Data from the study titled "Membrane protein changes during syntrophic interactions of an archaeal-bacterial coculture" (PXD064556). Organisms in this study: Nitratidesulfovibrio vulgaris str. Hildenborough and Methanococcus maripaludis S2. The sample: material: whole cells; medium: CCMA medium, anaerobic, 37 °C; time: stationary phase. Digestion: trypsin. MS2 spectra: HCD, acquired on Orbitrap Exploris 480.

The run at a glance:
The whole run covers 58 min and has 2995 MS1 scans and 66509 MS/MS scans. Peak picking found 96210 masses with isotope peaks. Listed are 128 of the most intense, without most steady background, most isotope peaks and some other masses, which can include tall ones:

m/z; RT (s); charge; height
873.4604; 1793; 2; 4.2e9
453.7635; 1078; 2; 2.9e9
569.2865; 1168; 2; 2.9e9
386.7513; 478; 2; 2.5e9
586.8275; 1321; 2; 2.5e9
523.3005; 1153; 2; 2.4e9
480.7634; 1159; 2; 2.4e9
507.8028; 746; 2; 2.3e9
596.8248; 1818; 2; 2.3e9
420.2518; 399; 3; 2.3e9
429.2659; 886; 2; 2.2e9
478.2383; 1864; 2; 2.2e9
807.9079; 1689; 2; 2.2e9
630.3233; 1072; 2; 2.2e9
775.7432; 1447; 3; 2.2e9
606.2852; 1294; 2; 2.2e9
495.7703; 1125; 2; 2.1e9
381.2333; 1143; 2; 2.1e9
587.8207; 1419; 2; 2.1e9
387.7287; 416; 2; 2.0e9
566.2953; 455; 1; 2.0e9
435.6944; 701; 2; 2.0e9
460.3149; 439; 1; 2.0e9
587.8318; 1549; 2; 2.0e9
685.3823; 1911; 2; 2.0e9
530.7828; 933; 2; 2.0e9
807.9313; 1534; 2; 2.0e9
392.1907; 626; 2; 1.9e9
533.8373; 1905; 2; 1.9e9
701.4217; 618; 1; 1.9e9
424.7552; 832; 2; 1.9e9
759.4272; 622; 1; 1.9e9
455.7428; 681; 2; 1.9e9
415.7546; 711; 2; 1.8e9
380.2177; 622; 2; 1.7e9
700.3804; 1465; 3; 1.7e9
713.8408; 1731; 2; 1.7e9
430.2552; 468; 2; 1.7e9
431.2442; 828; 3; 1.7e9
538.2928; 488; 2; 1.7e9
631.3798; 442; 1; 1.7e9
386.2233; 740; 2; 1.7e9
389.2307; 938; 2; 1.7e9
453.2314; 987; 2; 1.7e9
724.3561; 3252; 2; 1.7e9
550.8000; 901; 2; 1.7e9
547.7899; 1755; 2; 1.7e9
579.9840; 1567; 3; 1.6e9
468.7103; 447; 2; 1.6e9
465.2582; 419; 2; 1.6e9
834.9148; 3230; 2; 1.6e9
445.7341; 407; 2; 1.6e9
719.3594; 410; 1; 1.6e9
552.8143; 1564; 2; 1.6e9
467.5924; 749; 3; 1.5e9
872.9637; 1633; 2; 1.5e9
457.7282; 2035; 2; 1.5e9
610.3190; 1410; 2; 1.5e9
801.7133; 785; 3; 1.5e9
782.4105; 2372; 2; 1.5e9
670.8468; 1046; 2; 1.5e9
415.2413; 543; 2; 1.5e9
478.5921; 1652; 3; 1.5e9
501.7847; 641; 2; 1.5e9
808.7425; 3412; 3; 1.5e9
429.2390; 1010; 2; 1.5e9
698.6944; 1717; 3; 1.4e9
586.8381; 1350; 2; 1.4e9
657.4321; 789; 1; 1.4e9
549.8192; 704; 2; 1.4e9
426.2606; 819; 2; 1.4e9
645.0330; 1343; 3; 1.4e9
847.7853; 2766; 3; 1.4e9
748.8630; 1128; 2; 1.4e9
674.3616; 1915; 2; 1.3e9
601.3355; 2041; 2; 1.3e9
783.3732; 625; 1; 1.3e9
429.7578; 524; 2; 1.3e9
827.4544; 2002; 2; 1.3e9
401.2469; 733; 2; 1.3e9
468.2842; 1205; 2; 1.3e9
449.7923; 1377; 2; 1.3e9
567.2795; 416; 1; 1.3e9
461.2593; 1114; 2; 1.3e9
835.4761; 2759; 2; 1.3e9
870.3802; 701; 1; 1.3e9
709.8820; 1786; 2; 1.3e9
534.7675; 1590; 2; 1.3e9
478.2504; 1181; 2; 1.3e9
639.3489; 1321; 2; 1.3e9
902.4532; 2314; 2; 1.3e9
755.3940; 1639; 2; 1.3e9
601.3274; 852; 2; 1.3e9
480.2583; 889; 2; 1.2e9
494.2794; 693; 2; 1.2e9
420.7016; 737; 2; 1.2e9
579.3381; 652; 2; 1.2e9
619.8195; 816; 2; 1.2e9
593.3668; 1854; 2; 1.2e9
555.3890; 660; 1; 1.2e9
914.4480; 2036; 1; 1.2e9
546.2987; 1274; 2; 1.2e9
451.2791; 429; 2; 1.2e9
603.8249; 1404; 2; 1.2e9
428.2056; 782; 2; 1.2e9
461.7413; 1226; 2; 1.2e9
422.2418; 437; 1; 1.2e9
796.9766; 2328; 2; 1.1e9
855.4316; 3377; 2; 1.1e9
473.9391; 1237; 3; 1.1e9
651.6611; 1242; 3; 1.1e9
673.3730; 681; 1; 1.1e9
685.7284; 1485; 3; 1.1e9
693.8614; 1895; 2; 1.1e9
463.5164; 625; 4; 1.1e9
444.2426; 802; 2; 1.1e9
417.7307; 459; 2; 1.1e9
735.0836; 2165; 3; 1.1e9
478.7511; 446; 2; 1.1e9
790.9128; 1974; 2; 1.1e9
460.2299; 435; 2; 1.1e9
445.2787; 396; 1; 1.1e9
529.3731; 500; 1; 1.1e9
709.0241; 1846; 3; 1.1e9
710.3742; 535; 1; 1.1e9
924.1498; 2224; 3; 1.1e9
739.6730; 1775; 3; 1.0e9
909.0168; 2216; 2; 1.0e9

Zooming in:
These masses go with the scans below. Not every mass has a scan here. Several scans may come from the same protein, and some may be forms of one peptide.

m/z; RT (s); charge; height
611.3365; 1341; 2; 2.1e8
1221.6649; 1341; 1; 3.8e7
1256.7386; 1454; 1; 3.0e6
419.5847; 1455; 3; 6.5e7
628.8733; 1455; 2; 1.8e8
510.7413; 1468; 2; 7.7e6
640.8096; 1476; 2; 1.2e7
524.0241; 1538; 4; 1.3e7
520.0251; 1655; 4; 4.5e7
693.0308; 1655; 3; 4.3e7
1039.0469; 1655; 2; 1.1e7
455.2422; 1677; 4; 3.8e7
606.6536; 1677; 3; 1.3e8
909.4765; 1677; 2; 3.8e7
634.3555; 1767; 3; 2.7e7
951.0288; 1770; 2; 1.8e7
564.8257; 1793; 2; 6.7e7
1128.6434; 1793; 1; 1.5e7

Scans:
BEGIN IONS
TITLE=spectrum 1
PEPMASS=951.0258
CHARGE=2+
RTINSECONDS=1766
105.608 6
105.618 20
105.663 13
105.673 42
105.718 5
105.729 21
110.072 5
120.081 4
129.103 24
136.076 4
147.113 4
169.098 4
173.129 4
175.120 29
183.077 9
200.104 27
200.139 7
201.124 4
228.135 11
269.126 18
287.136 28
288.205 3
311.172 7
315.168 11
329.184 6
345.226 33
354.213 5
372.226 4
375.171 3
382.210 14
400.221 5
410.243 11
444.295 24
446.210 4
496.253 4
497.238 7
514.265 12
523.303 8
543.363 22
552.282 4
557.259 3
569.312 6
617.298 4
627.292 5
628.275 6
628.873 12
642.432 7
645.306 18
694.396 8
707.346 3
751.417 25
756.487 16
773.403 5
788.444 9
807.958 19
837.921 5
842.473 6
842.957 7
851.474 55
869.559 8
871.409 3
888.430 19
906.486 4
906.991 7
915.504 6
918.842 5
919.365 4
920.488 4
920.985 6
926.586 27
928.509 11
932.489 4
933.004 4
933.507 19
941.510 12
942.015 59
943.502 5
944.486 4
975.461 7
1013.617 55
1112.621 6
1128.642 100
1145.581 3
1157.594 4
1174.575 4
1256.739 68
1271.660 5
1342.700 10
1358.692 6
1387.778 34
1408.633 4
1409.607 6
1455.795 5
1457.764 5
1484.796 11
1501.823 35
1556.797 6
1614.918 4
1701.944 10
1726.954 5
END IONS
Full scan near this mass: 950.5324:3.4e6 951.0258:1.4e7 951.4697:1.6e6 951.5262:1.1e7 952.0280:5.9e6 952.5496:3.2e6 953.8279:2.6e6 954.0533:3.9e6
Proposed peptide: AQSLNMKDSGLNVVVGLR (prob. 0.99)
Protein: Ketol-acid reductoisomerase (NADP(+)) (ilvC, Q6LZH4, Methanococcus maripaludis)
Matched peaks: {"int. SL-CO": 173.129, "y1": 175.120, "b2-NH3": 183.077, "b2": 200.104, "int. LN-CO": 200.139, "int. SL": 201.124, "int. LN": 228.135, "b3-H2O": 269.126, "b3": 287.136, "y2": 288.205, "int. QSL-H2O": 311.172, "int. SLN": 315.168, "int. QSL": 329.184, "y3": 345.226, "a4": 372.226, "int. MKD": 375.171, "b4-H2O": 382.210, "b4": 400.221, "y4": 444.295, "int. SLNM": 446.210, "b5-H2O": 496.253, "b5-NH3": 497.238, "b5": 514.265, "y5": 543.363, "b6-H2O": 627.292, "b6-NH3": 628.275, "y12²⁺": 628.873, "y6": 642.432, "b6": 645.306, "y13²⁺": 694.396, "y14²⁺": 751.417, "b7": 773.403, "y15²⁺": 807.958, "y16-H2O²⁺": 842.473, "y16-NH3²⁺": 842.957, "y16²⁺": 851.474, "y8": 869.559, "b8-NH3": 871.409, "b8": 888.430, "y17-NH3²⁺": 906.991, "y17²⁺": 915.504, "y9": 926.586, "p-H2O²⁺": 942.015, "b9": 975.461, "y10": 1013.617, "y11": 1128.642, "y12": 1256.739, "b13": 1358.692, "y13": 1387.778, "y14-NH3": 1484.796, "y14": 1501.823, "y15": 1614.918, "y16": 1701.944}

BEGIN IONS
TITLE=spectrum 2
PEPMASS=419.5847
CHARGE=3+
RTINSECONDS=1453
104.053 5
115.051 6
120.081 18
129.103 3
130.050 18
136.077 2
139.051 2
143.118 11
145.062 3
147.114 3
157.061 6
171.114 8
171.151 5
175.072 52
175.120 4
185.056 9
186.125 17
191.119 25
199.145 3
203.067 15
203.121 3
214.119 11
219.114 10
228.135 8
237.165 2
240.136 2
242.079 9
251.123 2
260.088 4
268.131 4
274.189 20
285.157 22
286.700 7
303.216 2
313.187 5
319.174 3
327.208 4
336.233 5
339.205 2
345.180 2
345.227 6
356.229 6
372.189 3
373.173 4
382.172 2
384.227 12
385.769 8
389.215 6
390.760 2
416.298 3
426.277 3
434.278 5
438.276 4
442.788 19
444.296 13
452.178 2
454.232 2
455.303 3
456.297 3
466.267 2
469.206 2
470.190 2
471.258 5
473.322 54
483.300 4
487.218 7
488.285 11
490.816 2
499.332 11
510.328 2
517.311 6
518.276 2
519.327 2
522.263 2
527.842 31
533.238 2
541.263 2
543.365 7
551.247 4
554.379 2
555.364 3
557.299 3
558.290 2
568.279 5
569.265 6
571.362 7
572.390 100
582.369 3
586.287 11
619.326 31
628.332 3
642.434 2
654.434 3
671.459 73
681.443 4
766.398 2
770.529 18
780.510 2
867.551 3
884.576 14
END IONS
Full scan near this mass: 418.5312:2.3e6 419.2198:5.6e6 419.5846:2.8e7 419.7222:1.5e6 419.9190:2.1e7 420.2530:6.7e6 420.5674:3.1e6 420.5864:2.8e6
Proposed peptide: DSGLNVVVGLRK (prob. 0.99)
Protein: Ketol-acid reductoisomerase (NADP(+)) (ilvC, Q6LZH4, Methanococcus maripaludis)
Matched peaks: {"y1-H2O": 129.103, "int. GL-CO": 143.118, "int. SG": 145.062, "y1": 147.114, "int. GL": 171.114, "int. VV-CO": 171.151, "a2": 175.072, "b2-H2O": 185.056, "int. NV-CO": 186.125, "int. VV": 199.145, "b2": 203.067, "int. NV": 214.119, "int. LN": 228.135, "y4²⁺": 237.165, "b3-H2O": 242.079, "b3": 260.088, "int. GLN": 285.157, "y5²⁺": 286.700, "y2": 303.216, "int. NVV": 313.187, "y6²⁺": 336.233, "a4": 345.180, "int. SGLN": 372.189, "b4": 373.173, "int. GLNV": 384.227, "y7²⁺": 385.769, "y3": 416.298, "y8-NH3²⁺": 434.278, "y8²⁺": 442.788, "y4-NH3": 456.297, "b5-H2O": 469.206, "b5-NH3": 470.190, "y4": 473.322, "b5": 487.218, "y9-NH3²⁺": 490.816, "y9²⁺": 499.332, "y10-NH3²⁺": 519.327, "y10²⁺": 527.842, "y5-NH3": 555.364, "a6": 558.290, "b6-H2O": 568.279, "b6-NH3": 569.265, "y11²⁺": 571.362, "y5": 572.390, "b6": 586.287, "y6-NH3": 654.434, "y6": 671.459, "y7": 770.529, "y8-NH3": 867.551, "y8": 884.576}
Probably mixed in: AFMVDVR (2+), giving y1 175.120, b2 219.114, y2 274.189, y3 389.215, y4 488.285, y5 619.326, y6 766.398

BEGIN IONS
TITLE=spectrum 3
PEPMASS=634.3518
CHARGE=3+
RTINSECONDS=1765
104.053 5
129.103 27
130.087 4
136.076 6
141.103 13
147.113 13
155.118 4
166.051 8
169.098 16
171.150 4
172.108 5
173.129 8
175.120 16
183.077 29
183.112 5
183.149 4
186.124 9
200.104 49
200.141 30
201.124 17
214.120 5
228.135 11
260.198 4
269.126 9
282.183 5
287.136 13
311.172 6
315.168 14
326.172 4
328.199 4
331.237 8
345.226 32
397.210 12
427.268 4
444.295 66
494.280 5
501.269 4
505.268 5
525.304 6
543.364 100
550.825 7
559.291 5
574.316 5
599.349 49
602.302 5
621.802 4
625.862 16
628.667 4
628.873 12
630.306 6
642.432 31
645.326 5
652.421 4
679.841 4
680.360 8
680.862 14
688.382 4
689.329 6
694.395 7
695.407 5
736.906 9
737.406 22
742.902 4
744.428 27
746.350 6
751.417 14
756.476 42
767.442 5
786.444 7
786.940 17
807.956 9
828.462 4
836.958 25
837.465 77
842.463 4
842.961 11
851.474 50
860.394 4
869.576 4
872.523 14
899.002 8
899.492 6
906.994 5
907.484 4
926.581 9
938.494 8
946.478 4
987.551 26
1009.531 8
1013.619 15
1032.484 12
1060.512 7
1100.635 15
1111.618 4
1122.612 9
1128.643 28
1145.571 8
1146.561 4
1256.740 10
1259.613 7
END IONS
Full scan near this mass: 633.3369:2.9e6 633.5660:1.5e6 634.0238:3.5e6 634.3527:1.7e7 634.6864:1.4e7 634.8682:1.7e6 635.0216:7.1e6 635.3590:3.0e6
Same neutral mass as scan 1, at another charge and at about the same time. Recurring here: that scan's y10, y11, y12, y12²⁺, y13²⁺, y14²⁺, y15²⁺ and y16²⁺.
Proposed peptide: AQSLNMKDSGLNVVVGLR (prob. 0.99)
Protein: Ketol-acid reductoisomerase (NADP(+)) (ilvC, Q6LZH4, Methanococcus maripaludis)
Matched peaks: {"M immonium": 104.053, "a2": 172.108, "int. SL-CO": 173.129, "y1": 175.120, "b2-NH3": 183.077, "int. NV-CO": 186.124, "b2": 200.104, "int. LN-CO": 200.141, "int. SL": 201.124, "int. NV": 214.120, "int. LN": 228.135, "b3-H2O": 269.126, "b3": 287.136, "int. SLN": 315.168, "y3-NH3": 328.199, "y3": 345.226, "y4-NH3": 427.268, "y4": 444.295, "y5": 543.364, "b12-NH3²⁺": 621.802, "y12²⁺": 628.873, "b12²⁺": 630.306, "y6": 642.432, "b13²⁺": 679.841, "y13²⁺": 694.395, "y14-NH3²⁺": 742.902, "y14²⁺": 751.417, "y7": 756.476, "y15²⁺": 807.956, "y16-H2O²⁺": 842.463, "y16-NH3²⁺": 842.961, "y16²⁺": 851.474, "y17-NH3²⁺": 906.994, "y9": 926.581, "y10": 1013.619, "b10": 1032.484, "y11-NH3": 1111.618, "y11": 1128.643, "b11": 1145.571, "y12": 1256.740, "b12": 1259.613}

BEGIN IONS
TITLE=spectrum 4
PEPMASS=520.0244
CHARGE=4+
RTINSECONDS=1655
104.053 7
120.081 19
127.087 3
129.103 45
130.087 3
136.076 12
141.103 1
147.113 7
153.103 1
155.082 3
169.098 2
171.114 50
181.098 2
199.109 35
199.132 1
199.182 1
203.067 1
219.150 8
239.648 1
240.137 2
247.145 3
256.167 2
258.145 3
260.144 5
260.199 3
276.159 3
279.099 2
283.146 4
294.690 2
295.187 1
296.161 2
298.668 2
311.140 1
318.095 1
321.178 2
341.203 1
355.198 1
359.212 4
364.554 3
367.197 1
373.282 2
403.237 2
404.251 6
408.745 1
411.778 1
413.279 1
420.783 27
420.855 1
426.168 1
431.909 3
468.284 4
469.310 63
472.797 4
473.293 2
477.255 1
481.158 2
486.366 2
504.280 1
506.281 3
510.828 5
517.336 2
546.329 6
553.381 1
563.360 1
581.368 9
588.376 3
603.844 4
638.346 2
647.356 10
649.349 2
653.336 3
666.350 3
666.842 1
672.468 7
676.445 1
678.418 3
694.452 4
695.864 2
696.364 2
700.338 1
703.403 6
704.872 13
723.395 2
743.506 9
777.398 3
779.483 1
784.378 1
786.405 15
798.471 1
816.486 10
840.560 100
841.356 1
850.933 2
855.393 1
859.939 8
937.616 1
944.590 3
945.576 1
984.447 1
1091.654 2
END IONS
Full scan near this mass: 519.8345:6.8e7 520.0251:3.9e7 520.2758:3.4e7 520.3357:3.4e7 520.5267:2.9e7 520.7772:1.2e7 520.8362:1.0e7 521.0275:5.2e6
Proposed peptide: MKVFYDSDFKLDALKEK (prob. 0.99)
Protein: Ketol-acid reductoisomerase (NADP(+)) (ilvC, Q6LZH4, Methanococcus maripaludis)
Matched peaks: {"M immonium": 104.053, "F immonium": 120.081, "y1-H2O": 129.103, "y1-NH3": 130.087, "Y immonium": 136.076, "y1": 147.113, "y2-H2O": 258.145, "b2": 260.144, "y2": 276.159, "y5²⁺": 294.690, "int. DSD": 318.095, "b3-H2O": 341.203, "b3": 359.212, "y9³⁺": 364.554, "y3": 404.251, "y7²⁺": 408.745, "int. FYD": 426.168, "y11³⁺": 431.909, "y8²⁺": 472.797, "int. YDSD": 481.158, "int. DFKL": 504.280, "b4": 506.281, "y4": 517.336, "y9²⁺": 546.329, "y5": 588.376, "y10²⁺": 603.844, "y11-H2O²⁺": 638.346, "y11²⁺": 647.356, "y16³⁺": 649.349, "y12-H2O²⁺": 695.864, "y12-NH3²⁺": 696.364, "y6": 703.403, "y12²⁺": 704.872, "y13-H2O²⁺": 777.398, "b6": 784.378, "y13²⁺": 786.405, "y7-H2O": 798.471, "y7": 816.486, "y14-H2O²⁺": 850.933, "y14²⁺": 859.939, "y8": 944.590, "y9": 1091.654}
Probably mixed in: TPPASVLLIK (2+), giving b2 199.109, y2 260.199, b3 296.161, b4 367.197, y3 373.282, y4 486.366, y6 672.468, y7 743.506, y8 840.560, y9 937.616

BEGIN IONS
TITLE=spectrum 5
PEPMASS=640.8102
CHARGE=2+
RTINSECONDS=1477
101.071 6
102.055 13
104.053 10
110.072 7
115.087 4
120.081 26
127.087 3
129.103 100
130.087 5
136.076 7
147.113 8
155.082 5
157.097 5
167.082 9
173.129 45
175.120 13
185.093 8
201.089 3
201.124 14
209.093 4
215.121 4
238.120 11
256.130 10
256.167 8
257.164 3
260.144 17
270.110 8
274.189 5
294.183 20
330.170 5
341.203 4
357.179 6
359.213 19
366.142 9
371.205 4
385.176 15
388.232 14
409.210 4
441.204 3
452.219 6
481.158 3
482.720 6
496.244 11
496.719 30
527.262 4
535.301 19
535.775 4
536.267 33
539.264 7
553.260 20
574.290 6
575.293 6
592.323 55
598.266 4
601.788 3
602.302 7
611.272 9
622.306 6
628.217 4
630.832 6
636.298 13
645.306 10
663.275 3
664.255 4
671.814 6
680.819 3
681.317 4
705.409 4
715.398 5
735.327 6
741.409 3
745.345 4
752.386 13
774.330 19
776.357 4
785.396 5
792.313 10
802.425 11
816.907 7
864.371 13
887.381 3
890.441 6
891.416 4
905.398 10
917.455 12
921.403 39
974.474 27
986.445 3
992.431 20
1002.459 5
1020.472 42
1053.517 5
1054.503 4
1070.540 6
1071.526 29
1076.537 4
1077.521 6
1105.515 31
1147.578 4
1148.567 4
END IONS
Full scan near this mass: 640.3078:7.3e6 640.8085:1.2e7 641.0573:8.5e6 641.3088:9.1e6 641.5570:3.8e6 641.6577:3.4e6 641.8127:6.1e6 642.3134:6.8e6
Proposed peptide: MKVFYDSDFK as its M+1 isotope (prob. 0.99)
Protein: Ketol-acid reductoisomerase (NADP(+)) (ilvC, Q6LZH4, Methanococcus maripaludis)
Matched peaks: {"M immonium": 104.053, "F immonium": 120.081, "y1-H2O": 129.103, "y1-NH3": 130.087, "Y immonium": 136.076, "y1": 147.113, "b2": 260.144, "y2": 294.183, "b3-H2O": 341.203, "b3": 359.213, "y3": 409.210, "int. YDSD": 481.158, "y4": 496.244, "y5": 611.272, "y6": 774.330, "y7": 921.403, "y8-H2O": 1002.459, "y8": 1020.472, "y9": 1148.567}

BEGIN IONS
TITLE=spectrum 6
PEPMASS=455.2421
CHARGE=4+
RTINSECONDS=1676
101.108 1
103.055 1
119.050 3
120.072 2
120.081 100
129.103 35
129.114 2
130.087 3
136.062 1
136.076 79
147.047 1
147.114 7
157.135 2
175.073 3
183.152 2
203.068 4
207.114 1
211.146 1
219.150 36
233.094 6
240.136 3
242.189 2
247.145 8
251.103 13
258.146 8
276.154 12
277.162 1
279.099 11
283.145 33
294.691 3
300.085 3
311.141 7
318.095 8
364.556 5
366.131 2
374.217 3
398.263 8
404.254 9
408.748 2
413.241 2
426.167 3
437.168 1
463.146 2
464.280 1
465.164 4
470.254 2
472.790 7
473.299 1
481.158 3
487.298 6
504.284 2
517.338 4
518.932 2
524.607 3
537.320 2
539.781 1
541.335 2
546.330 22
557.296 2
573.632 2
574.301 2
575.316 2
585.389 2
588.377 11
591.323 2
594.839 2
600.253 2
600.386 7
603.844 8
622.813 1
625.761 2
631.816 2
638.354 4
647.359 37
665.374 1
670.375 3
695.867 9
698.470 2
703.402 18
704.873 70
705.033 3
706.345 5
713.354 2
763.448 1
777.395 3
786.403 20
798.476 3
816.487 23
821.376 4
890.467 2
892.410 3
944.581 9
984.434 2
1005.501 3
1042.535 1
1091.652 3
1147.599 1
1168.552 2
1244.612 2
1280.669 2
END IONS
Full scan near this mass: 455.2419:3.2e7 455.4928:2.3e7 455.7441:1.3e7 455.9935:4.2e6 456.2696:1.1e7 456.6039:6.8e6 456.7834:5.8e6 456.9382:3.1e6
Compared with scan 4, the neutral mass is about 259.13 Da lighter. Recurring here: scan 4's y8²⁺, y9, y9²⁺, y9³⁺, y10²⁺, y11²⁺, y12²⁺ and y13²⁺. Moved by the same mass: that scan's b4 to 247.145 (b2 here).
Proposed peptide: VFYDSDFKLDALKEK (prob. 0.99)
Protein: Ketol-acid reductoisomerase (NADP(+)) (ilvC, Q6LZH4, Methanococcus maripaludis)
Matched peaks: {"K immonium": 101.108, "F immonium": 120.081, "y1-H2O": 129.103, "y1-NH3": 130.087, "Y immonium": 136.076, "y1": 147.114, "int. DS-CO": 175.073, "int. DS": 203.068, "a2": 219.150, "int. KL": 242.189, "b2": 247.145, "int. YD-CO": 251.103, "y2-H2O": 258.146, "y2": 276.154, "int. YD": 279.099, "int. FY-CO": 283.145, "y5²⁺": 294.691, "int. DSD-H2O": 300.085, "int. FY": 311.141, "int. DSD": 318.095, "y9³⁺": 364.556, "int. YDS": 366.131, "y3": 404.254, "y7²⁺": 408.748, "int. LDAL": 413.241, "int. FYD": 426.167, "y8-NH3²⁺": 464.280, "int. DSDF": 465.164, "y12³⁺": 470.254, "y8²⁺": 472.790, "int. YDSD": 481.158, "int. DFKL": 504.284, "y4": 517.338, "y13³⁺": 524.607, "y9-H2O²⁺": 537.320, "y9²⁺": 546.330, "y14³⁺": 573.632, "y5": 588.377, "y10-H2O²⁺": 594.839, "y10²⁺": 603.844, "y11-H2O²⁺": 638.354, "y11²⁺": 647.359, "y12-H2O²⁺": 695.867, "y6": 703.402, "y12²⁺": 704.873, "y13-H2O²⁺": 777.395, "y13²⁺": 786.403, "y7-H2O": 798.476, "y7": 816.487, "y8": 944.581, "y9": 1091.652}

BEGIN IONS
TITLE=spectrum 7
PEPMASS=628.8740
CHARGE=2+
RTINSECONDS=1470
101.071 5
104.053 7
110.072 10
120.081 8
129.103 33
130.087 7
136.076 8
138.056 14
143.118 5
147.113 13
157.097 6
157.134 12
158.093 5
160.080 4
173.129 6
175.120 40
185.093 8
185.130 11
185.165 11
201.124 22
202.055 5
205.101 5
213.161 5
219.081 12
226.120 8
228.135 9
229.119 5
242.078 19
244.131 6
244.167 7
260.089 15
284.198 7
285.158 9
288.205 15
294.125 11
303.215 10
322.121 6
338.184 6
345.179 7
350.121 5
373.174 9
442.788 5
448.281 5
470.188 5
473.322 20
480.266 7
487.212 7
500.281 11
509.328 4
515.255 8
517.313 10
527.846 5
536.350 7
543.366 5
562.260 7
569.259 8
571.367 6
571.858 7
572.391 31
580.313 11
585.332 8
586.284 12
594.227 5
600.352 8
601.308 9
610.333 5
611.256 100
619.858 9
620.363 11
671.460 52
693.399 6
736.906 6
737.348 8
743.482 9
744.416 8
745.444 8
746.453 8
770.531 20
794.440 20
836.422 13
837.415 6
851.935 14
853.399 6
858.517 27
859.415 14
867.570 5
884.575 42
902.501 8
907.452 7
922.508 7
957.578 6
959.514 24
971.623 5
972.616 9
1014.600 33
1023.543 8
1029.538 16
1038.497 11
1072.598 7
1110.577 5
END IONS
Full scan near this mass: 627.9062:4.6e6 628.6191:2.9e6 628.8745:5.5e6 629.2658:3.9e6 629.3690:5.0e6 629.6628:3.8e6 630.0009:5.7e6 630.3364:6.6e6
The same neutral mass as scan 2, at another charge and at about the same time. Shared peaks include scan 2's y4, y5, y6, y7, y8, y8²⁺, y10²⁺ and y11²⁺.
Proposed peptide: DSGLNVVVGLRK (prob. 0.99)
Protein: Ketol-acid reductoisomerase (NADP(+)) (ilvC, Q6LZH4, Methanococcus maripaludis)
Matched peaks: {"y1-H2O": 129.103, "y1-NH3": 130.087, "y1": 147.113, "b3-H2O": 242.078, "b3": 260.089, "int. GLN": 285.158, "y2": 303.215, "a4": 345.179, "b4": 373.174, "y8²⁺": 442.788, "b5-NH3": 470.188, "y4": 473.322, "b5": 487.212, "y10²⁺": 527.846, "b6-NH3": 569.259, "y11²⁺": 571.367, "y5": 572.391, "b6": 586.284, "p-NH3²⁺": 620.363, "y6": 671.460, "y7": 770.531, "y8": 884.575}
Probably mixed in: MTTQTIIEYR (2+), giving y1 175.120, y2 338.184, y4 580.313, y5 693.399, y6 794.440, y7 922.508

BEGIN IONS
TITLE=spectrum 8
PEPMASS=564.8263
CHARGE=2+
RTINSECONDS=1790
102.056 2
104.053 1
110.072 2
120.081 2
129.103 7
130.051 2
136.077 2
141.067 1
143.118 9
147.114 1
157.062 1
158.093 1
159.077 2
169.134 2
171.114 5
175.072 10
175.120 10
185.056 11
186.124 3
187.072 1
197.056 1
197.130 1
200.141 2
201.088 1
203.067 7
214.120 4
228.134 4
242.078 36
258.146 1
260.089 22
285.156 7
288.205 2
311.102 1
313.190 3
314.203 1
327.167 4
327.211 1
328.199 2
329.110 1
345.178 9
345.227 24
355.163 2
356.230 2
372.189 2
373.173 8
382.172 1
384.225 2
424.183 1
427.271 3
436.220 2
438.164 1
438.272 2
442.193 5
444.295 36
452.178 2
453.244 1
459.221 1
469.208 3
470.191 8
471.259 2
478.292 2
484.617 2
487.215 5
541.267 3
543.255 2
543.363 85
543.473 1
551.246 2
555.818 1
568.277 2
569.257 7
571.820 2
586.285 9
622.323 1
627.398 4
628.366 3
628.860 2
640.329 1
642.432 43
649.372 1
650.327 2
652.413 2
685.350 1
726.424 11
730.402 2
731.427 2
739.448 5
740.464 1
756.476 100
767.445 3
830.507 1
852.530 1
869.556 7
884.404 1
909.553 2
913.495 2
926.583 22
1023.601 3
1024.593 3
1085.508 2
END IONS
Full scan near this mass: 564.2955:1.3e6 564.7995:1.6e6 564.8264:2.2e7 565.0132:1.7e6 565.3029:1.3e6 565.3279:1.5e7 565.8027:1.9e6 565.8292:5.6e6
Against scan 2, this peptide measures about 128.09 Da lighter. Shared peaks include scan 2's b2, b3, b4, b5 and b6. Shifted by that mass: scan 2's y2 to 175.120 (y1 here), y3 to 288.205 (y2 here), y4 to 345.227 (y3 here), y5 to 444.295 (y4 here), y6 to 543.363 (y5 here).
Proposed peptide: DSGLNVVVGLR (prob. 0.99)
Protein: Ketol-acid reductoisomerase (NADP(+)) (ilvC, Q6LZH4, Methanococcus maripaludis)
Matched peaks: {"int. GL-CO": 143.118, "y1-NH3": 158.093, "int. GL": 171.114, "a2": 175.072, "y1": 175.120, "b2-H2O": 185.056, "int. NV-CO": 186.124, "int. LN-CO": 200.141, "b2": 203.067, "int. NV": 214.120, "int. LN": 228.134, "b3-H2O": 242.078, "int. SGL": 258.146, "b3": 260.089, "int. GLN": 285.156, "y2": 288.205, "int. NVV": 313.190, "y3-NH3": 328.199, "a4": 345.178, "y3": 345.227, "b4-H2O": 355.163, "int. SGLN": 372.189, "b4": 373.173, "int. GLNV": 384.225, "y4-NH3": 427.271, "y4": 444.295, "a5": 459.221, "b5-H2O": 469.208, "b5-NH3": 470.191, "b5": 487.215, "y5": 543.363, "p-H2O²⁺": 555.818, "b6-H2O": 568.277, "b6-NH3": 569.257, "b6": 586.285, "y6": 642.432, "b7": 685.350, "y7-NH3": 739.448, "y7": 756.476, "y8-NH3": 852.530, "y8": 869.556, "y9-NH3": 909.553, "y9": 926.583}

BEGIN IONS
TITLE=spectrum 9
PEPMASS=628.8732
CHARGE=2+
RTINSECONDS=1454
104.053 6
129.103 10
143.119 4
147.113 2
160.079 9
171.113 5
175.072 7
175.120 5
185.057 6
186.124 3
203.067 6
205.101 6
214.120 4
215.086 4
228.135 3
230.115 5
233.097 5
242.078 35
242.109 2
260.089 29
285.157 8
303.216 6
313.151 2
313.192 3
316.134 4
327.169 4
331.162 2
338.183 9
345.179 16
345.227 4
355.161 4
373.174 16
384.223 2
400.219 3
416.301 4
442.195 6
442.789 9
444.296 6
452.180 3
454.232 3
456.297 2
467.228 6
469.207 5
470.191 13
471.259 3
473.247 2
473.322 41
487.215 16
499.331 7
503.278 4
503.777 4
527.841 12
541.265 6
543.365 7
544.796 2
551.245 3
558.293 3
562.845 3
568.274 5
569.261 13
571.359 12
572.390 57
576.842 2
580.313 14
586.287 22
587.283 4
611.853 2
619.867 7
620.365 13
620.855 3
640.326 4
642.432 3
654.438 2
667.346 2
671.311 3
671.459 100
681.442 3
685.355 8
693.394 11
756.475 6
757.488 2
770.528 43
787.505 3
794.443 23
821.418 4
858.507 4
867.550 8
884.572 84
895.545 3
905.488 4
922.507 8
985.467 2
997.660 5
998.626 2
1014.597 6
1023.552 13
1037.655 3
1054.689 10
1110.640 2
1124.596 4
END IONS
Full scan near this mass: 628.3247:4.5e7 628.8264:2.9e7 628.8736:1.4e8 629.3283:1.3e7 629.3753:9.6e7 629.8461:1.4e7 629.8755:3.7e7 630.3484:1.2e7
Same neutral mass as scan 2, at another charge and at about the same time. Shared peaks include that scan's y5, y6, y7, y8, y8²⁺, y9²⁺, y10²⁺ and y11²⁺.
Proposed peptide: DSGLNVVVGLRK (prob. 0.99)
Protein: Ketol-acid reductoisomerase (NADP(+)) (ilvC, Q6LZH4, Methanococcus maripaludis)
Matched peaks: {"y1-H2O": 129.103, "int. GL-CO": 143.119, "y1": 147.113, "int. GL": 171.113, "a2": 175.072, "b2-H2O": 185.057, "int. NV-CO": 186.124, "b2": 203.067, "int. NV": 214.120, "int. LN": 228.135, "b3-H2O": 242.078, "b3": 260.089, "int. GLN": 285.157, "y2": 303.216, "a4": 345.179, "b4-H2O": 355.161, "b4": 373.174, "int. GLNV": 384.223, "y3": 416.301, "y8²⁺": 442.789, "y4-NH3": 456.297, "b5-H2O": 469.207, "b5-NH3": 470.191, "y4": 473.322, "b5": 487.215, "y9²⁺": 499.331, "y10²⁺": 527.841, "a6": 558.293, "y11-NH3²⁺": 562.845, "b6-H2O": 568.274, "b6-NH3": 569.261, "y11²⁺": 571.359, "y5": 572.390, "b6": 586.287, "p-H2O²⁺": 619.867, "p-NH3²⁺": 620.365, "y6-NH3": 654.438, "b7-H2O": 667.346, "y6": 671.459, "b7": 685.355, "y7": 770.528, "y8-NH3": 867.550, "y8": 884.572, "y9": 997.660, "y10-NH3": 1037.655, "y10": 1054.689, "b11": 1110.640}
Probably mixed in: MTTQTIIEYR (2+), giving y1 175.120, b2 233.097, y2 338.183, y3 467.228, y4 580.313, y5 693.394, y6 794.443, y7 922.507, y8 1023.552, y9 1124.596

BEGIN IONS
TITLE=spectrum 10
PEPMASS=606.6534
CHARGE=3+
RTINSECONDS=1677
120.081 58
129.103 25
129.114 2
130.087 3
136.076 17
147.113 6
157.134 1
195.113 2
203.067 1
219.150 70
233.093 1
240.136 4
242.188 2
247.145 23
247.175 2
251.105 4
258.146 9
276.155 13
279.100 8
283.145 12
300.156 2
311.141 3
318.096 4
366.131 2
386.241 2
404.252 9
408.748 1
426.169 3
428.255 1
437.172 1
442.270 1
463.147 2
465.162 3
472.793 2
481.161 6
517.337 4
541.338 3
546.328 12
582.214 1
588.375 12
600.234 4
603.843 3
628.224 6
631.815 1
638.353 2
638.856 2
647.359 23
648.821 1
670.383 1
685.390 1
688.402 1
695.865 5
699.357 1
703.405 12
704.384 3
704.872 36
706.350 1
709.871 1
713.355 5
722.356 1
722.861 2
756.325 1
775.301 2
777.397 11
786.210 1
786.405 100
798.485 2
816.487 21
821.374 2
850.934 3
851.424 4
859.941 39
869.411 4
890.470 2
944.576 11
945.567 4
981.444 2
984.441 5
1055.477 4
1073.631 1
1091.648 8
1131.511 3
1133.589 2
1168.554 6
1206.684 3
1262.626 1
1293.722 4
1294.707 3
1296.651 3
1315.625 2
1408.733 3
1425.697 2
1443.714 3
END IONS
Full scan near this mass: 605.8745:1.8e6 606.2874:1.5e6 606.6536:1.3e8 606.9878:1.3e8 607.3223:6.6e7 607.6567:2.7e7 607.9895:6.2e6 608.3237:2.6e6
The same neutral mass as scan 6, at another charge and at about the same time. Recurring here: scan 6's y8, y8²⁺, y9, y9²⁺, y10²⁺, y11²⁺, y12²⁺ and y13²⁺.
Proposed peptide: VFYDSDFKLDALKEK (prob. 0.99)
Protein: Ketol-acid reductoisomerase (NADP(+)) (ilvC, Q6LZH4, Methanococcus maripaludis)
Matched peaks: {"F immonium": 120.081, "y1-H2O": 129.103, "y1-NH3": 130.087, "Y immonium": 136.076, "y1": 147.113, "int. DS": 203.067, "a2": 219.150, "int. KL": 242.188, "b2": 247.145, "int. YD-CO": 251.105, "y2-H2O": 258.146, "y2": 276.155, "int. YD": 279.100, "int. FY-CO": 283.145, "int. LDA": 300.156, "int. FY": 311.141, "int. DSD": 318.096, "int. YDS": 366.131, "y3-H2O": 386.241, "y3": 404.252, "y7²⁺": 408.748, "int. FYD": 426.169, "int. KLDA": 428.255, "int. ALKE": 442.270, "int. DSDF": 465.162, "y8²⁺": 472.793, "int. YDSD": 481.161, "y4": 517.337, "y9²⁺": 546.328, "y5": 588.375, "y10²⁺": 603.843, "y11-H2O²⁺": 638.353, "y11-H2O²⁺+i": 638.856, "y11²⁺": 647.359, "y6-H2O": 685.390, "y12-H2O²⁺": 695.865, "y6": 703.405, "y12²⁺": 704.872, "y13-H2O²⁺": 777.397, "y13²⁺": 786.405, "y7-H2O": 798.485, "y7": 816.487, "y14-H2O²⁺": 850.934, "y14-NH3²⁺": 851.424, "y14²⁺": 859.941, "y8": 944.576, "b8-H2O": 984.441, "y9-H2O": 1073.631, "y9": 1091.648, "y10": 1206.684, "y11": 1293.722, "y12": 1408.733}

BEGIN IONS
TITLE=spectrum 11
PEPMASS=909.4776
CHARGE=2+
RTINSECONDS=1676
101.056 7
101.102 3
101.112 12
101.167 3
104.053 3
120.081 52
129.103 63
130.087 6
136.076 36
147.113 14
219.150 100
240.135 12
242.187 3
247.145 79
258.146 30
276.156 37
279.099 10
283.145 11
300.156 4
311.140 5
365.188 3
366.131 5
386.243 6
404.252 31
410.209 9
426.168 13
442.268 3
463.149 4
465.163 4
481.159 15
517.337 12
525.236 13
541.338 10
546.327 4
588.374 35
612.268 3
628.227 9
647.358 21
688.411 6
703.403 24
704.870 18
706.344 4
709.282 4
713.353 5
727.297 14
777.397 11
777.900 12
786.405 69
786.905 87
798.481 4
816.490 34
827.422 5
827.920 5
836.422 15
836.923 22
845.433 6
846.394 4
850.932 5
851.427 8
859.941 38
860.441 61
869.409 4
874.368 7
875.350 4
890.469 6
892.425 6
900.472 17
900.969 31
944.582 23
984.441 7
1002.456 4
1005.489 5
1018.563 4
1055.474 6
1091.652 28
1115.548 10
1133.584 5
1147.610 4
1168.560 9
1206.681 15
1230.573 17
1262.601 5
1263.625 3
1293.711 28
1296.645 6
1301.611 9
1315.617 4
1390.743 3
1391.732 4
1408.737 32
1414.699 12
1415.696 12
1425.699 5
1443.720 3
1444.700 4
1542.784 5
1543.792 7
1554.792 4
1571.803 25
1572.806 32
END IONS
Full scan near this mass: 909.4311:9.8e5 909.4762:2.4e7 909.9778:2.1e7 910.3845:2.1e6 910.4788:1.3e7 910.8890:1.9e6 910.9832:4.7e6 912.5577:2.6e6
The same neutral mass as scan 6, at another charge and at about the same time. Recurring here: scan 6's y6, y7, y8, y9, y9²⁺, y11²⁺, y12²⁺ and y13²⁺.
Proposed peptide: VFYDSDFKLDALKEK (prob. 0.99)
Protein: Ketol-acid reductoisomerase (NADP(+)) (ilvC, Q6LZH4, Methanococcus maripaludis)
Matched peaks: {"F immonium": 120.081, "y1-H2O": 129.103, "y1-NH3": 130.087, "Y immonium": 136.076, "y1": 147.113, "a2": 219.150, "int. KL": 242.187, "b2": 247.145, "y2-H2O": 258.146, "y2": 276.156, "int. YD": 279.099, "int. FY-CO": 283.145, "int. LDA": 300.156, "int. FY": 311.140, "int. YDS": 366.131, "y3-H2O": 386.243, "y3": 404.252, "b3": 410.209, "int. FYD": 426.168, "int. ALKE": 442.268, "int. DSDF": 465.163, "int. YDSD": 481.159, "y4": 517.337, "b4": 525.236, "y9²⁺": 546.327, "y5": 588.374, "b5": 612.268, "y11²⁺": 647.358, "y6": 703.403, "y12²⁺": 704.870, "b6-H2O": 709.282, "b6": 727.297, "y13-H2O²⁺": 777.397, "y13-H2O²⁺+i": 777.900, "y13²⁺": 786.405, "y13²⁺+i": 786.905, "y7-H2O": 798.481, "y7": 816.490, "b14-H2O²⁺": 827.422, "b14-H2O²⁺+i": 827.920, "b14²⁺": 836.422, "b14²⁺+i": 836.923, "y14-H2O²⁺": 850.932, "y14-NH3²⁺": 851.427, "y14²⁺": 859.941, "y14²⁺+i": 860.441, "b7": 874.368, "p-H2O²⁺": 900.472, "p-NH3²⁺": 900.969, "y8": 944.582, "b8": 1002.456, "y9": 1091.652, "b9": 1115.548, "y10": 1206.681, "b10": 1230.573, "y11": 1293.711, "b11": 1301.611, "y12": 1408.737, "b12": 1414.699, "b12+i": 1415.696, "b13": 1542.784, "b13+i": 1543.792, "y13": 1571.803, "y13+i": 1572.806}

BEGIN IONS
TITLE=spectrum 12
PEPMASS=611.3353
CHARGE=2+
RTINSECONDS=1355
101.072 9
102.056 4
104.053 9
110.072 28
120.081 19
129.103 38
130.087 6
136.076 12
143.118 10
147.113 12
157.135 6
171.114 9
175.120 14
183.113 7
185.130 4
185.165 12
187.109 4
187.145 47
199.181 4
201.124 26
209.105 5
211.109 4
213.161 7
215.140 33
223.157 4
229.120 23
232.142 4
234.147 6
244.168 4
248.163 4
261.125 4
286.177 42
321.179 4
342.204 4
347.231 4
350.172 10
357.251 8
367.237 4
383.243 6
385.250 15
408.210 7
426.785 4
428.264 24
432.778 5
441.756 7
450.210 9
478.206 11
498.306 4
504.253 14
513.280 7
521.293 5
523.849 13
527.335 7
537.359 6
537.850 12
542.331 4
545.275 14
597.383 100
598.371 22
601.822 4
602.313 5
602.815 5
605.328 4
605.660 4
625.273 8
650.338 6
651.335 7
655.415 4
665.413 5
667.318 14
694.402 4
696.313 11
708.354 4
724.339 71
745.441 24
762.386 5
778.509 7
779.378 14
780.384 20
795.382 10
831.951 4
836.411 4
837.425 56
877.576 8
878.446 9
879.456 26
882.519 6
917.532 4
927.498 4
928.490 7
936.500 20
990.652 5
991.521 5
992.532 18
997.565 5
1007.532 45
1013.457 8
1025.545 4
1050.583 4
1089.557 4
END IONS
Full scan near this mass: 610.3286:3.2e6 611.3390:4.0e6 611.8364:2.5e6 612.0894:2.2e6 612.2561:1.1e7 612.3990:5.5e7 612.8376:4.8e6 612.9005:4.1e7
Proposed peptide: TIAVIGYGSQGR (prob. 0.99)
Protein: Ketol-acid reductoisomerase (NADP(+)) (ilvC, Q6LZH4, Methanococcus maripaludis)
Matched peaks: {"Q immonium": 101.072, "Y immonium": 136.076, "y1": 175.120, "a2": 187.145, "b2": 215.140, "y2": 232.142, "b3": 286.177, "a4": 357.251, "b4-H2O": 367.237, "b4": 385.250, "y5": 504.253, "y6": 667.318, "y7": 724.339, "y8": 837.425, "y9": 936.500, "y10": 1007.532}
Probably mixed in: EVIVEEISSSK (2+), giving y1 147.113, b2 229.120, y2 234.147, y3 321.179, b3 342.204, y4 408.210, y5 521.293, y6 650.338, y7 779.378, y8 878.446

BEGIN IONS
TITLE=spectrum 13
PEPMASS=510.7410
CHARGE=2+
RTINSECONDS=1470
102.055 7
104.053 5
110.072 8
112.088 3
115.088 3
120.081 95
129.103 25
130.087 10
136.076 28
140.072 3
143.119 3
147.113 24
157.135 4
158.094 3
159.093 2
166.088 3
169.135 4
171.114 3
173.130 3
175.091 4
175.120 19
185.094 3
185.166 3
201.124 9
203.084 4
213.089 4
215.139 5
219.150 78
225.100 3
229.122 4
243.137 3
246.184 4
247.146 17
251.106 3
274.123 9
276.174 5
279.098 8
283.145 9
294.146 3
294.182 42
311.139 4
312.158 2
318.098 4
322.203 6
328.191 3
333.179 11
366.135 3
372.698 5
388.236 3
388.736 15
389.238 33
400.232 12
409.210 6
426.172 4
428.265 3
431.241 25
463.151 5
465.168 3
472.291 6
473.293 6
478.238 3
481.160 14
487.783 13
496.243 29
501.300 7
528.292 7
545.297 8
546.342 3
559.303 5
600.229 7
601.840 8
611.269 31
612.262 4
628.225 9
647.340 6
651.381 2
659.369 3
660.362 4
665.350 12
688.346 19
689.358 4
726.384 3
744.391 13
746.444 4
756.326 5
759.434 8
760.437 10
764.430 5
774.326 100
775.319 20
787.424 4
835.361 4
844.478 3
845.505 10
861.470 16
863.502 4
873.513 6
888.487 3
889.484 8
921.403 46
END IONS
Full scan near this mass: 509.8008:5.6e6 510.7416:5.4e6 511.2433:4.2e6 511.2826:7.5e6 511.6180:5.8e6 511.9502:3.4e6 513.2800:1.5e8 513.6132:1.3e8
Against scan 10, this peptide measures about 797.47 Da lighter. Recurring here: that scan's b2 and y1. Shifted by that mass: that scan's y9 to 294.182 (y2 here), y10 to 409.210 (y3 here), y11 to 496.243 (y4 here), y12 to 611.269 (y5 here).
Proposed peptide: VFYDSDFK (prob. 0.99)
Protein: Ketol-acid reductoisomerase (NADP(+)) (ilvC, Q6LZH4, Methanococcus maripaludis)
Matched peaks: {"F immonium": 120.081, "y1-H2O": 129.103, "y1-NH3": 130.087, "Y immonium": 136.076, "y1": 147.113, "a2": 219.150, "b2": 247.146, "int. YD-CO": 251.106, "y2-H2O": 276.174, "int. YD": 279.098, "int. FY-CO": 283.145, "y2": 294.182, "int. FY": 311.139, "y3": 409.210, "int. YDSD": 481.160, "y4": 496.243, "y5": 611.269, "y6-H2O": 756.326, "y6": 774.326, "y7": 921.403}
Probably mixed in: RLTGMEVPTELER (3+), giving y1 175.120, b4 428.265, b5 559.303, y5 647.340, b6 688.346, y6 744.391

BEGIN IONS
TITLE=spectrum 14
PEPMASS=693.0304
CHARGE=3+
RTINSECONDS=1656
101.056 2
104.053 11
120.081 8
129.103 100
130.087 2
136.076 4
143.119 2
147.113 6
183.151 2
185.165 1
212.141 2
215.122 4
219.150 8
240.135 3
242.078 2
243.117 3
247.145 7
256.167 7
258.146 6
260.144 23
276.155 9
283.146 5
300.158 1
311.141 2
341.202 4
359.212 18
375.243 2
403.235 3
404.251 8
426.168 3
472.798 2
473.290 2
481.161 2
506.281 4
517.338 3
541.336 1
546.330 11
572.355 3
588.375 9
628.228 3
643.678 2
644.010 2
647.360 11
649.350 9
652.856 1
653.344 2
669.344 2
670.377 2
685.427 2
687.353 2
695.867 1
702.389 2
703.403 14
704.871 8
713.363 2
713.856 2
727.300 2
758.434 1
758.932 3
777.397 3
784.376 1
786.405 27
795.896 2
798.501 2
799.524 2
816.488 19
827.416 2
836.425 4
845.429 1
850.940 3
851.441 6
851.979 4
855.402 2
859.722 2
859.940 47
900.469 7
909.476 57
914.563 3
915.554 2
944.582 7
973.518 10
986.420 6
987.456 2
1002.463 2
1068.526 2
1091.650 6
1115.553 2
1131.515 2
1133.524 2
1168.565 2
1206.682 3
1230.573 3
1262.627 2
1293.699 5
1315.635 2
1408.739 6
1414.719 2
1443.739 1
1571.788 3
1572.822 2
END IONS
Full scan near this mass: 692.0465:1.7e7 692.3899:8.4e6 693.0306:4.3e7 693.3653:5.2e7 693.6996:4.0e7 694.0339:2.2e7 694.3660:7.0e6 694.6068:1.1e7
The same neutral mass as scan 4, at another charge and at about the same time. Shared peaks include that scan's y8²⁺, y9, y9²⁺, y11²⁺, y12²⁺, y13²⁺, y14²⁺ and y16³⁺.
Proposed peptide: MKVFYDSDFKLDALKEK (prob. 0.99)
Protein: Ketol-acid reductoisomerase (NADP(+)) (ilvC, Q6LZH4, Methanococcus maripaludis)
Matched peaks: {"M immonium": 104.053, "F immonium": 120.081, "y1-H2O": 129.103, "y1-NH3": 130.087, "Y immonium": 136.076, "y1": 147.113, "int. VF-CO": 219.150, "b2-NH3": 243.117, "int. VF": 247.145, "y2-H2O": 258.146, "b2": 260.144, "y2": 276.155, "int. FY-CO": 283.146, "int. LDA": 300.158, "int. FY": 311.141, "b3-H2O": 341.202, "b3": 359.212, "int. KVF": 375.243, "y3": 404.251, "int. FYD": 426.168, "y8²⁺": 472.798, "int. YDSD": 481.161, "b4": 506.281, "y4": 517.338, "y9²⁺": 546.330, "y5": 588.375, "y11²⁺": 647.360, "y16³⁺": 649.350, "b5": 669.344, "p-NH3³⁺": 687.353, "y12-H2O²⁺": 695.867, "y6": 703.403, "y12²⁺": 704.871, "y13-H2O²⁺": 777.397, "b6": 784.376, "y13²⁺": 786.405, "y7": 816.488, "y14-H2O²⁺": 850.940, "y14-H2O²⁺+i": 851.441, "y14²⁺": 859.940, "y15-H2O²⁺": 900.469, "y15²⁺": 909.476, "y8": 944.582, "y16²⁺": 973.518, "b8": 986.420, "y9": 1091.650, "y10": 1206.682, "y11": 1293.699, "y12": 1408.739, "y13": 1571.788}

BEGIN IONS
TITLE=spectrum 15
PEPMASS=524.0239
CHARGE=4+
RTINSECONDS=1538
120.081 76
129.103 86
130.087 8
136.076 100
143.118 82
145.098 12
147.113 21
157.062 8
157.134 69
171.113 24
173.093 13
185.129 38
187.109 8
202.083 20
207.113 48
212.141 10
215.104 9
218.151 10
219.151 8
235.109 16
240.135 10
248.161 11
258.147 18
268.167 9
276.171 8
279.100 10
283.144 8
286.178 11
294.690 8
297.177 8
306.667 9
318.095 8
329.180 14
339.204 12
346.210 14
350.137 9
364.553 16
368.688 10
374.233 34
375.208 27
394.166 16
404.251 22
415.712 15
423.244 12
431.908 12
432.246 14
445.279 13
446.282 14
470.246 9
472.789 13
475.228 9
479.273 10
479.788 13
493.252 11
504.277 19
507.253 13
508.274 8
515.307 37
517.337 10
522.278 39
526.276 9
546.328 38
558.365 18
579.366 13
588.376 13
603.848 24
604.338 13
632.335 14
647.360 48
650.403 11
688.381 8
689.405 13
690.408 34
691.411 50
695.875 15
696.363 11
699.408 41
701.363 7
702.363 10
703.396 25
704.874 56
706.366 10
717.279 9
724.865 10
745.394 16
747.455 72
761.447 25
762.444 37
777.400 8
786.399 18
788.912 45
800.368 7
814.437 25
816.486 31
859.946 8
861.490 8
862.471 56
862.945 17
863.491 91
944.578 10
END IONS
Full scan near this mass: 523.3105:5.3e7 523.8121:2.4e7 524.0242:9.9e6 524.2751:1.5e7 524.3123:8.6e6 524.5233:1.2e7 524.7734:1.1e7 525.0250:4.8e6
Relative to scan 14, this peptide measures about 16.00 Da heavier. The peaks in common include scan 14's y7, y8, y8²⁺, y9²⁺, y11²⁺, y12²⁺, y13²⁺ and y14²⁺. Shifted by that mass: scan 14's b3 to 375.208, b4 to 522.278, b6 to 800.368.
Proposed peptide: M(ox)KVFYDSDFKLDALKEK (prob. 0.99)
Protein: Ketol-acid reductoisomerase (NADP(+)) (ilvC, Q6LZH4, Methanococcus maripaludis)
Matched peaks: {"F immonium": 120.081, "y1-H2O": 129.103, "y1-NH3": 130.087, "Y immonium": 136.076, "y1": 147.113, "b2-CH4SO": 212.141, "y2-H2O": 258.147, "y5-NH3²⁺": 286.178, "y5²⁺": 294.690, "int. DSD": 318.095, "int. SDF": 350.137, "y9³⁺": 364.553, "b3": 375.208, "y3": 404.251, "y11³⁺": 431.908, "y11³⁺+i": 432.246, "y12³⁺": 470.246, "y8²⁺": 472.789, "y4": 517.337, "b4": 522.278, "y9²⁺": 546.328, "y5": 588.376, "y10²⁺": 603.848, "y11²⁺": 647.360, "y12-H2O²⁺": 695.875, "y12-NH3²⁺": 696.363, "y6": 703.396, "y12²⁺": 704.874, "y13-H2O²⁺": 777.400, "y13²⁺": 786.399, "b6": 800.368, "y7": 816.486, "y14²⁺": 859.946, "y8": 944.578}
Probably mixed in: ALTAMLVQAK (2+), giving b2 185.129, y2 218.151, y3 346.210, y4 445.279, y5 558.365, y6 689.405, y8 861.490

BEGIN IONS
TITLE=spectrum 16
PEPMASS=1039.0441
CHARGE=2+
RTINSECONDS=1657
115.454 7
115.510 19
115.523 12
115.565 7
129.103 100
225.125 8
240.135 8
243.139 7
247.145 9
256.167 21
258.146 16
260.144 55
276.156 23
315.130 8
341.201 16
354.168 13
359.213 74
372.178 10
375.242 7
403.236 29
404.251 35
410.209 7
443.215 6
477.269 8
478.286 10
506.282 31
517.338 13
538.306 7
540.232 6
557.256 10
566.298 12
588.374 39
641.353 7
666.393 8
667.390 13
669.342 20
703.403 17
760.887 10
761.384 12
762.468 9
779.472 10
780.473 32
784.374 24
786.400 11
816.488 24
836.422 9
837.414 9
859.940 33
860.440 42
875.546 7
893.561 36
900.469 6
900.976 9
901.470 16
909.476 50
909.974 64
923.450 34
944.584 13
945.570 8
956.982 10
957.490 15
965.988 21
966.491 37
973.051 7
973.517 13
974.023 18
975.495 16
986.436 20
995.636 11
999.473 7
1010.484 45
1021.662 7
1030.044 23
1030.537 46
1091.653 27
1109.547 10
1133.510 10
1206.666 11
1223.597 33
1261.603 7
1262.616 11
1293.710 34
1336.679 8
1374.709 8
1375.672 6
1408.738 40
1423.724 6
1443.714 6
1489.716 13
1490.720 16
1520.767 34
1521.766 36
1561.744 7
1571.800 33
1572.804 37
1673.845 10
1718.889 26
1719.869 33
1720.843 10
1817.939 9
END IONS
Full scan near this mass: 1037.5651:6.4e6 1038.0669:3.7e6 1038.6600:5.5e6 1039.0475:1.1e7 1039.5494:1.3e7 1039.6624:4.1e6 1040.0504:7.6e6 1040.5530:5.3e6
The same neutral mass as scan 14, at another charge and at about the same time. The peaks in common include that scan's y10, y11, y12, y13, y13²⁺, y14²⁺, y15²⁺ and y16²⁺.
Proposed peptide: MKVFYDSDFKLDALKEK (prob. 0.99)
Protein: Ketol-acid reductoisomerase (NADP(+)) (ilvC, Q6LZH4, Methanococcus maripaludis)
Matched peaks: {"y1-H2O": 129.103, "int. VF": 247.145, "y2-H2O": 258.146, "b2": 260.144, "y2": 276.156, "b3-H2O": 341.201, "b3": 359.213, "int. KVF": 375.242, "y3": 404.251, "int. VFY": 410.209, "a4": 478.286, "b4": 506.282, "y4": 517.338, "int. KVFY": 538.306, "y5": 588.374, "a5": 641.353, "b5": 669.342, "y6": 703.403, "b6": 784.374, "y13²⁺": 786.400, "y7": 816.488, "b14²⁺": 837.414, "y14²⁺": 859.940, "y14²⁺+i": 860.440, "y15-H2O²⁺": 900.469, "y15-H2O²⁺+i": 900.976, "b15²⁺": 901.470, "y15²⁺": 909.476, "y15²⁺+i": 909.974, "y8": 944.584, "b16-H2O²⁺": 956.982, "b16-H2O²⁺+i": 957.490, "b16²⁺": 965.988, "b16²⁺+i": 966.491, "y16²⁺": 973.517, "y16²⁺+i": 974.023, "b8": 986.436, "p-H2O²⁺": 1030.044, "p-NH3²⁺": 1030.537, "y9": 1091.653, "b9": 1133.510, "y10": 1206.666, "b10": 1261.603, "b10+i": 1262.616, "y11": 1293.710, "y12": 1408.738, "b12": 1489.716, "b12+i": 1490.720, "y13": 1571.800, "y13+i": 1572.804, "b14": 1673.845, "y14": 1718.889, "y15": 1817.939}
Probably mixed in: ELEANPSINVSPSFDATGTK (2+), giving b3 372.178, b4 443.215, y5 477.269, b5 557.256, y9 923.450, y10 1010.484, y11 1109.547, y12 1223.597, y13 1336.679, y15 1520.767

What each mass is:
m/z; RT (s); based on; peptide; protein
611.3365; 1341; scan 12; TIAVIGYGSQGR; ilvC
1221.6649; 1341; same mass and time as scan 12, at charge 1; TIAVIGYGSQGR; ilvC
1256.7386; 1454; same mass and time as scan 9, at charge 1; DSGLNVVVGLRK; ilvC
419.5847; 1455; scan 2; DSGLNVVVGLRK; ilvC
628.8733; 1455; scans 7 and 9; DSGLNVVVGLRK; ilvC
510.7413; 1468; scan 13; VFYDSDFK; ilvC
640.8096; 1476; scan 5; MKVFYDSDFK as its M+1 isotope; ilvC
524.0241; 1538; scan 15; M(ox)KVFYDSDFKLDALKEK; ilvC
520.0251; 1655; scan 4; MKVFYDSDFKLDALKEK; ilvC
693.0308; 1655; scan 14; MKVFYDSDFKLDALKEK; ilvC
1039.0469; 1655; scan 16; MKVFYDSDFKLDALKEK; ilvC
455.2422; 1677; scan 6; VFYDSDFKLDALKEK; ilvC
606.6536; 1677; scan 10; VFYDSDFKLDALKEK; ilvC
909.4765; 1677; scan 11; VFYDSDFKLDALKEK; ilvC
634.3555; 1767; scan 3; AQSLNMKDSGLNVVVGLR; ilvC
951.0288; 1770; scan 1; AQSLNMKDSGLNVVVGLR; ilvC
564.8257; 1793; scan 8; DSGLNVVVGLR; ilvC
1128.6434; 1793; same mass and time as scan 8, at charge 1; DSGLNVVVGLR; ilvC

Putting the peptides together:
- Scans 1, 2, 3, 4, 5, 6, 7, 8, 9, 10, 11, 12, 13, 14, 15 and 16: 8 peptides of Ketol-acid reductoisomerase (NADP(+)) (ilvC, Q6LZH4, Methanococcus maripaludis). These scans cover residues 1-48 of its 330 residues.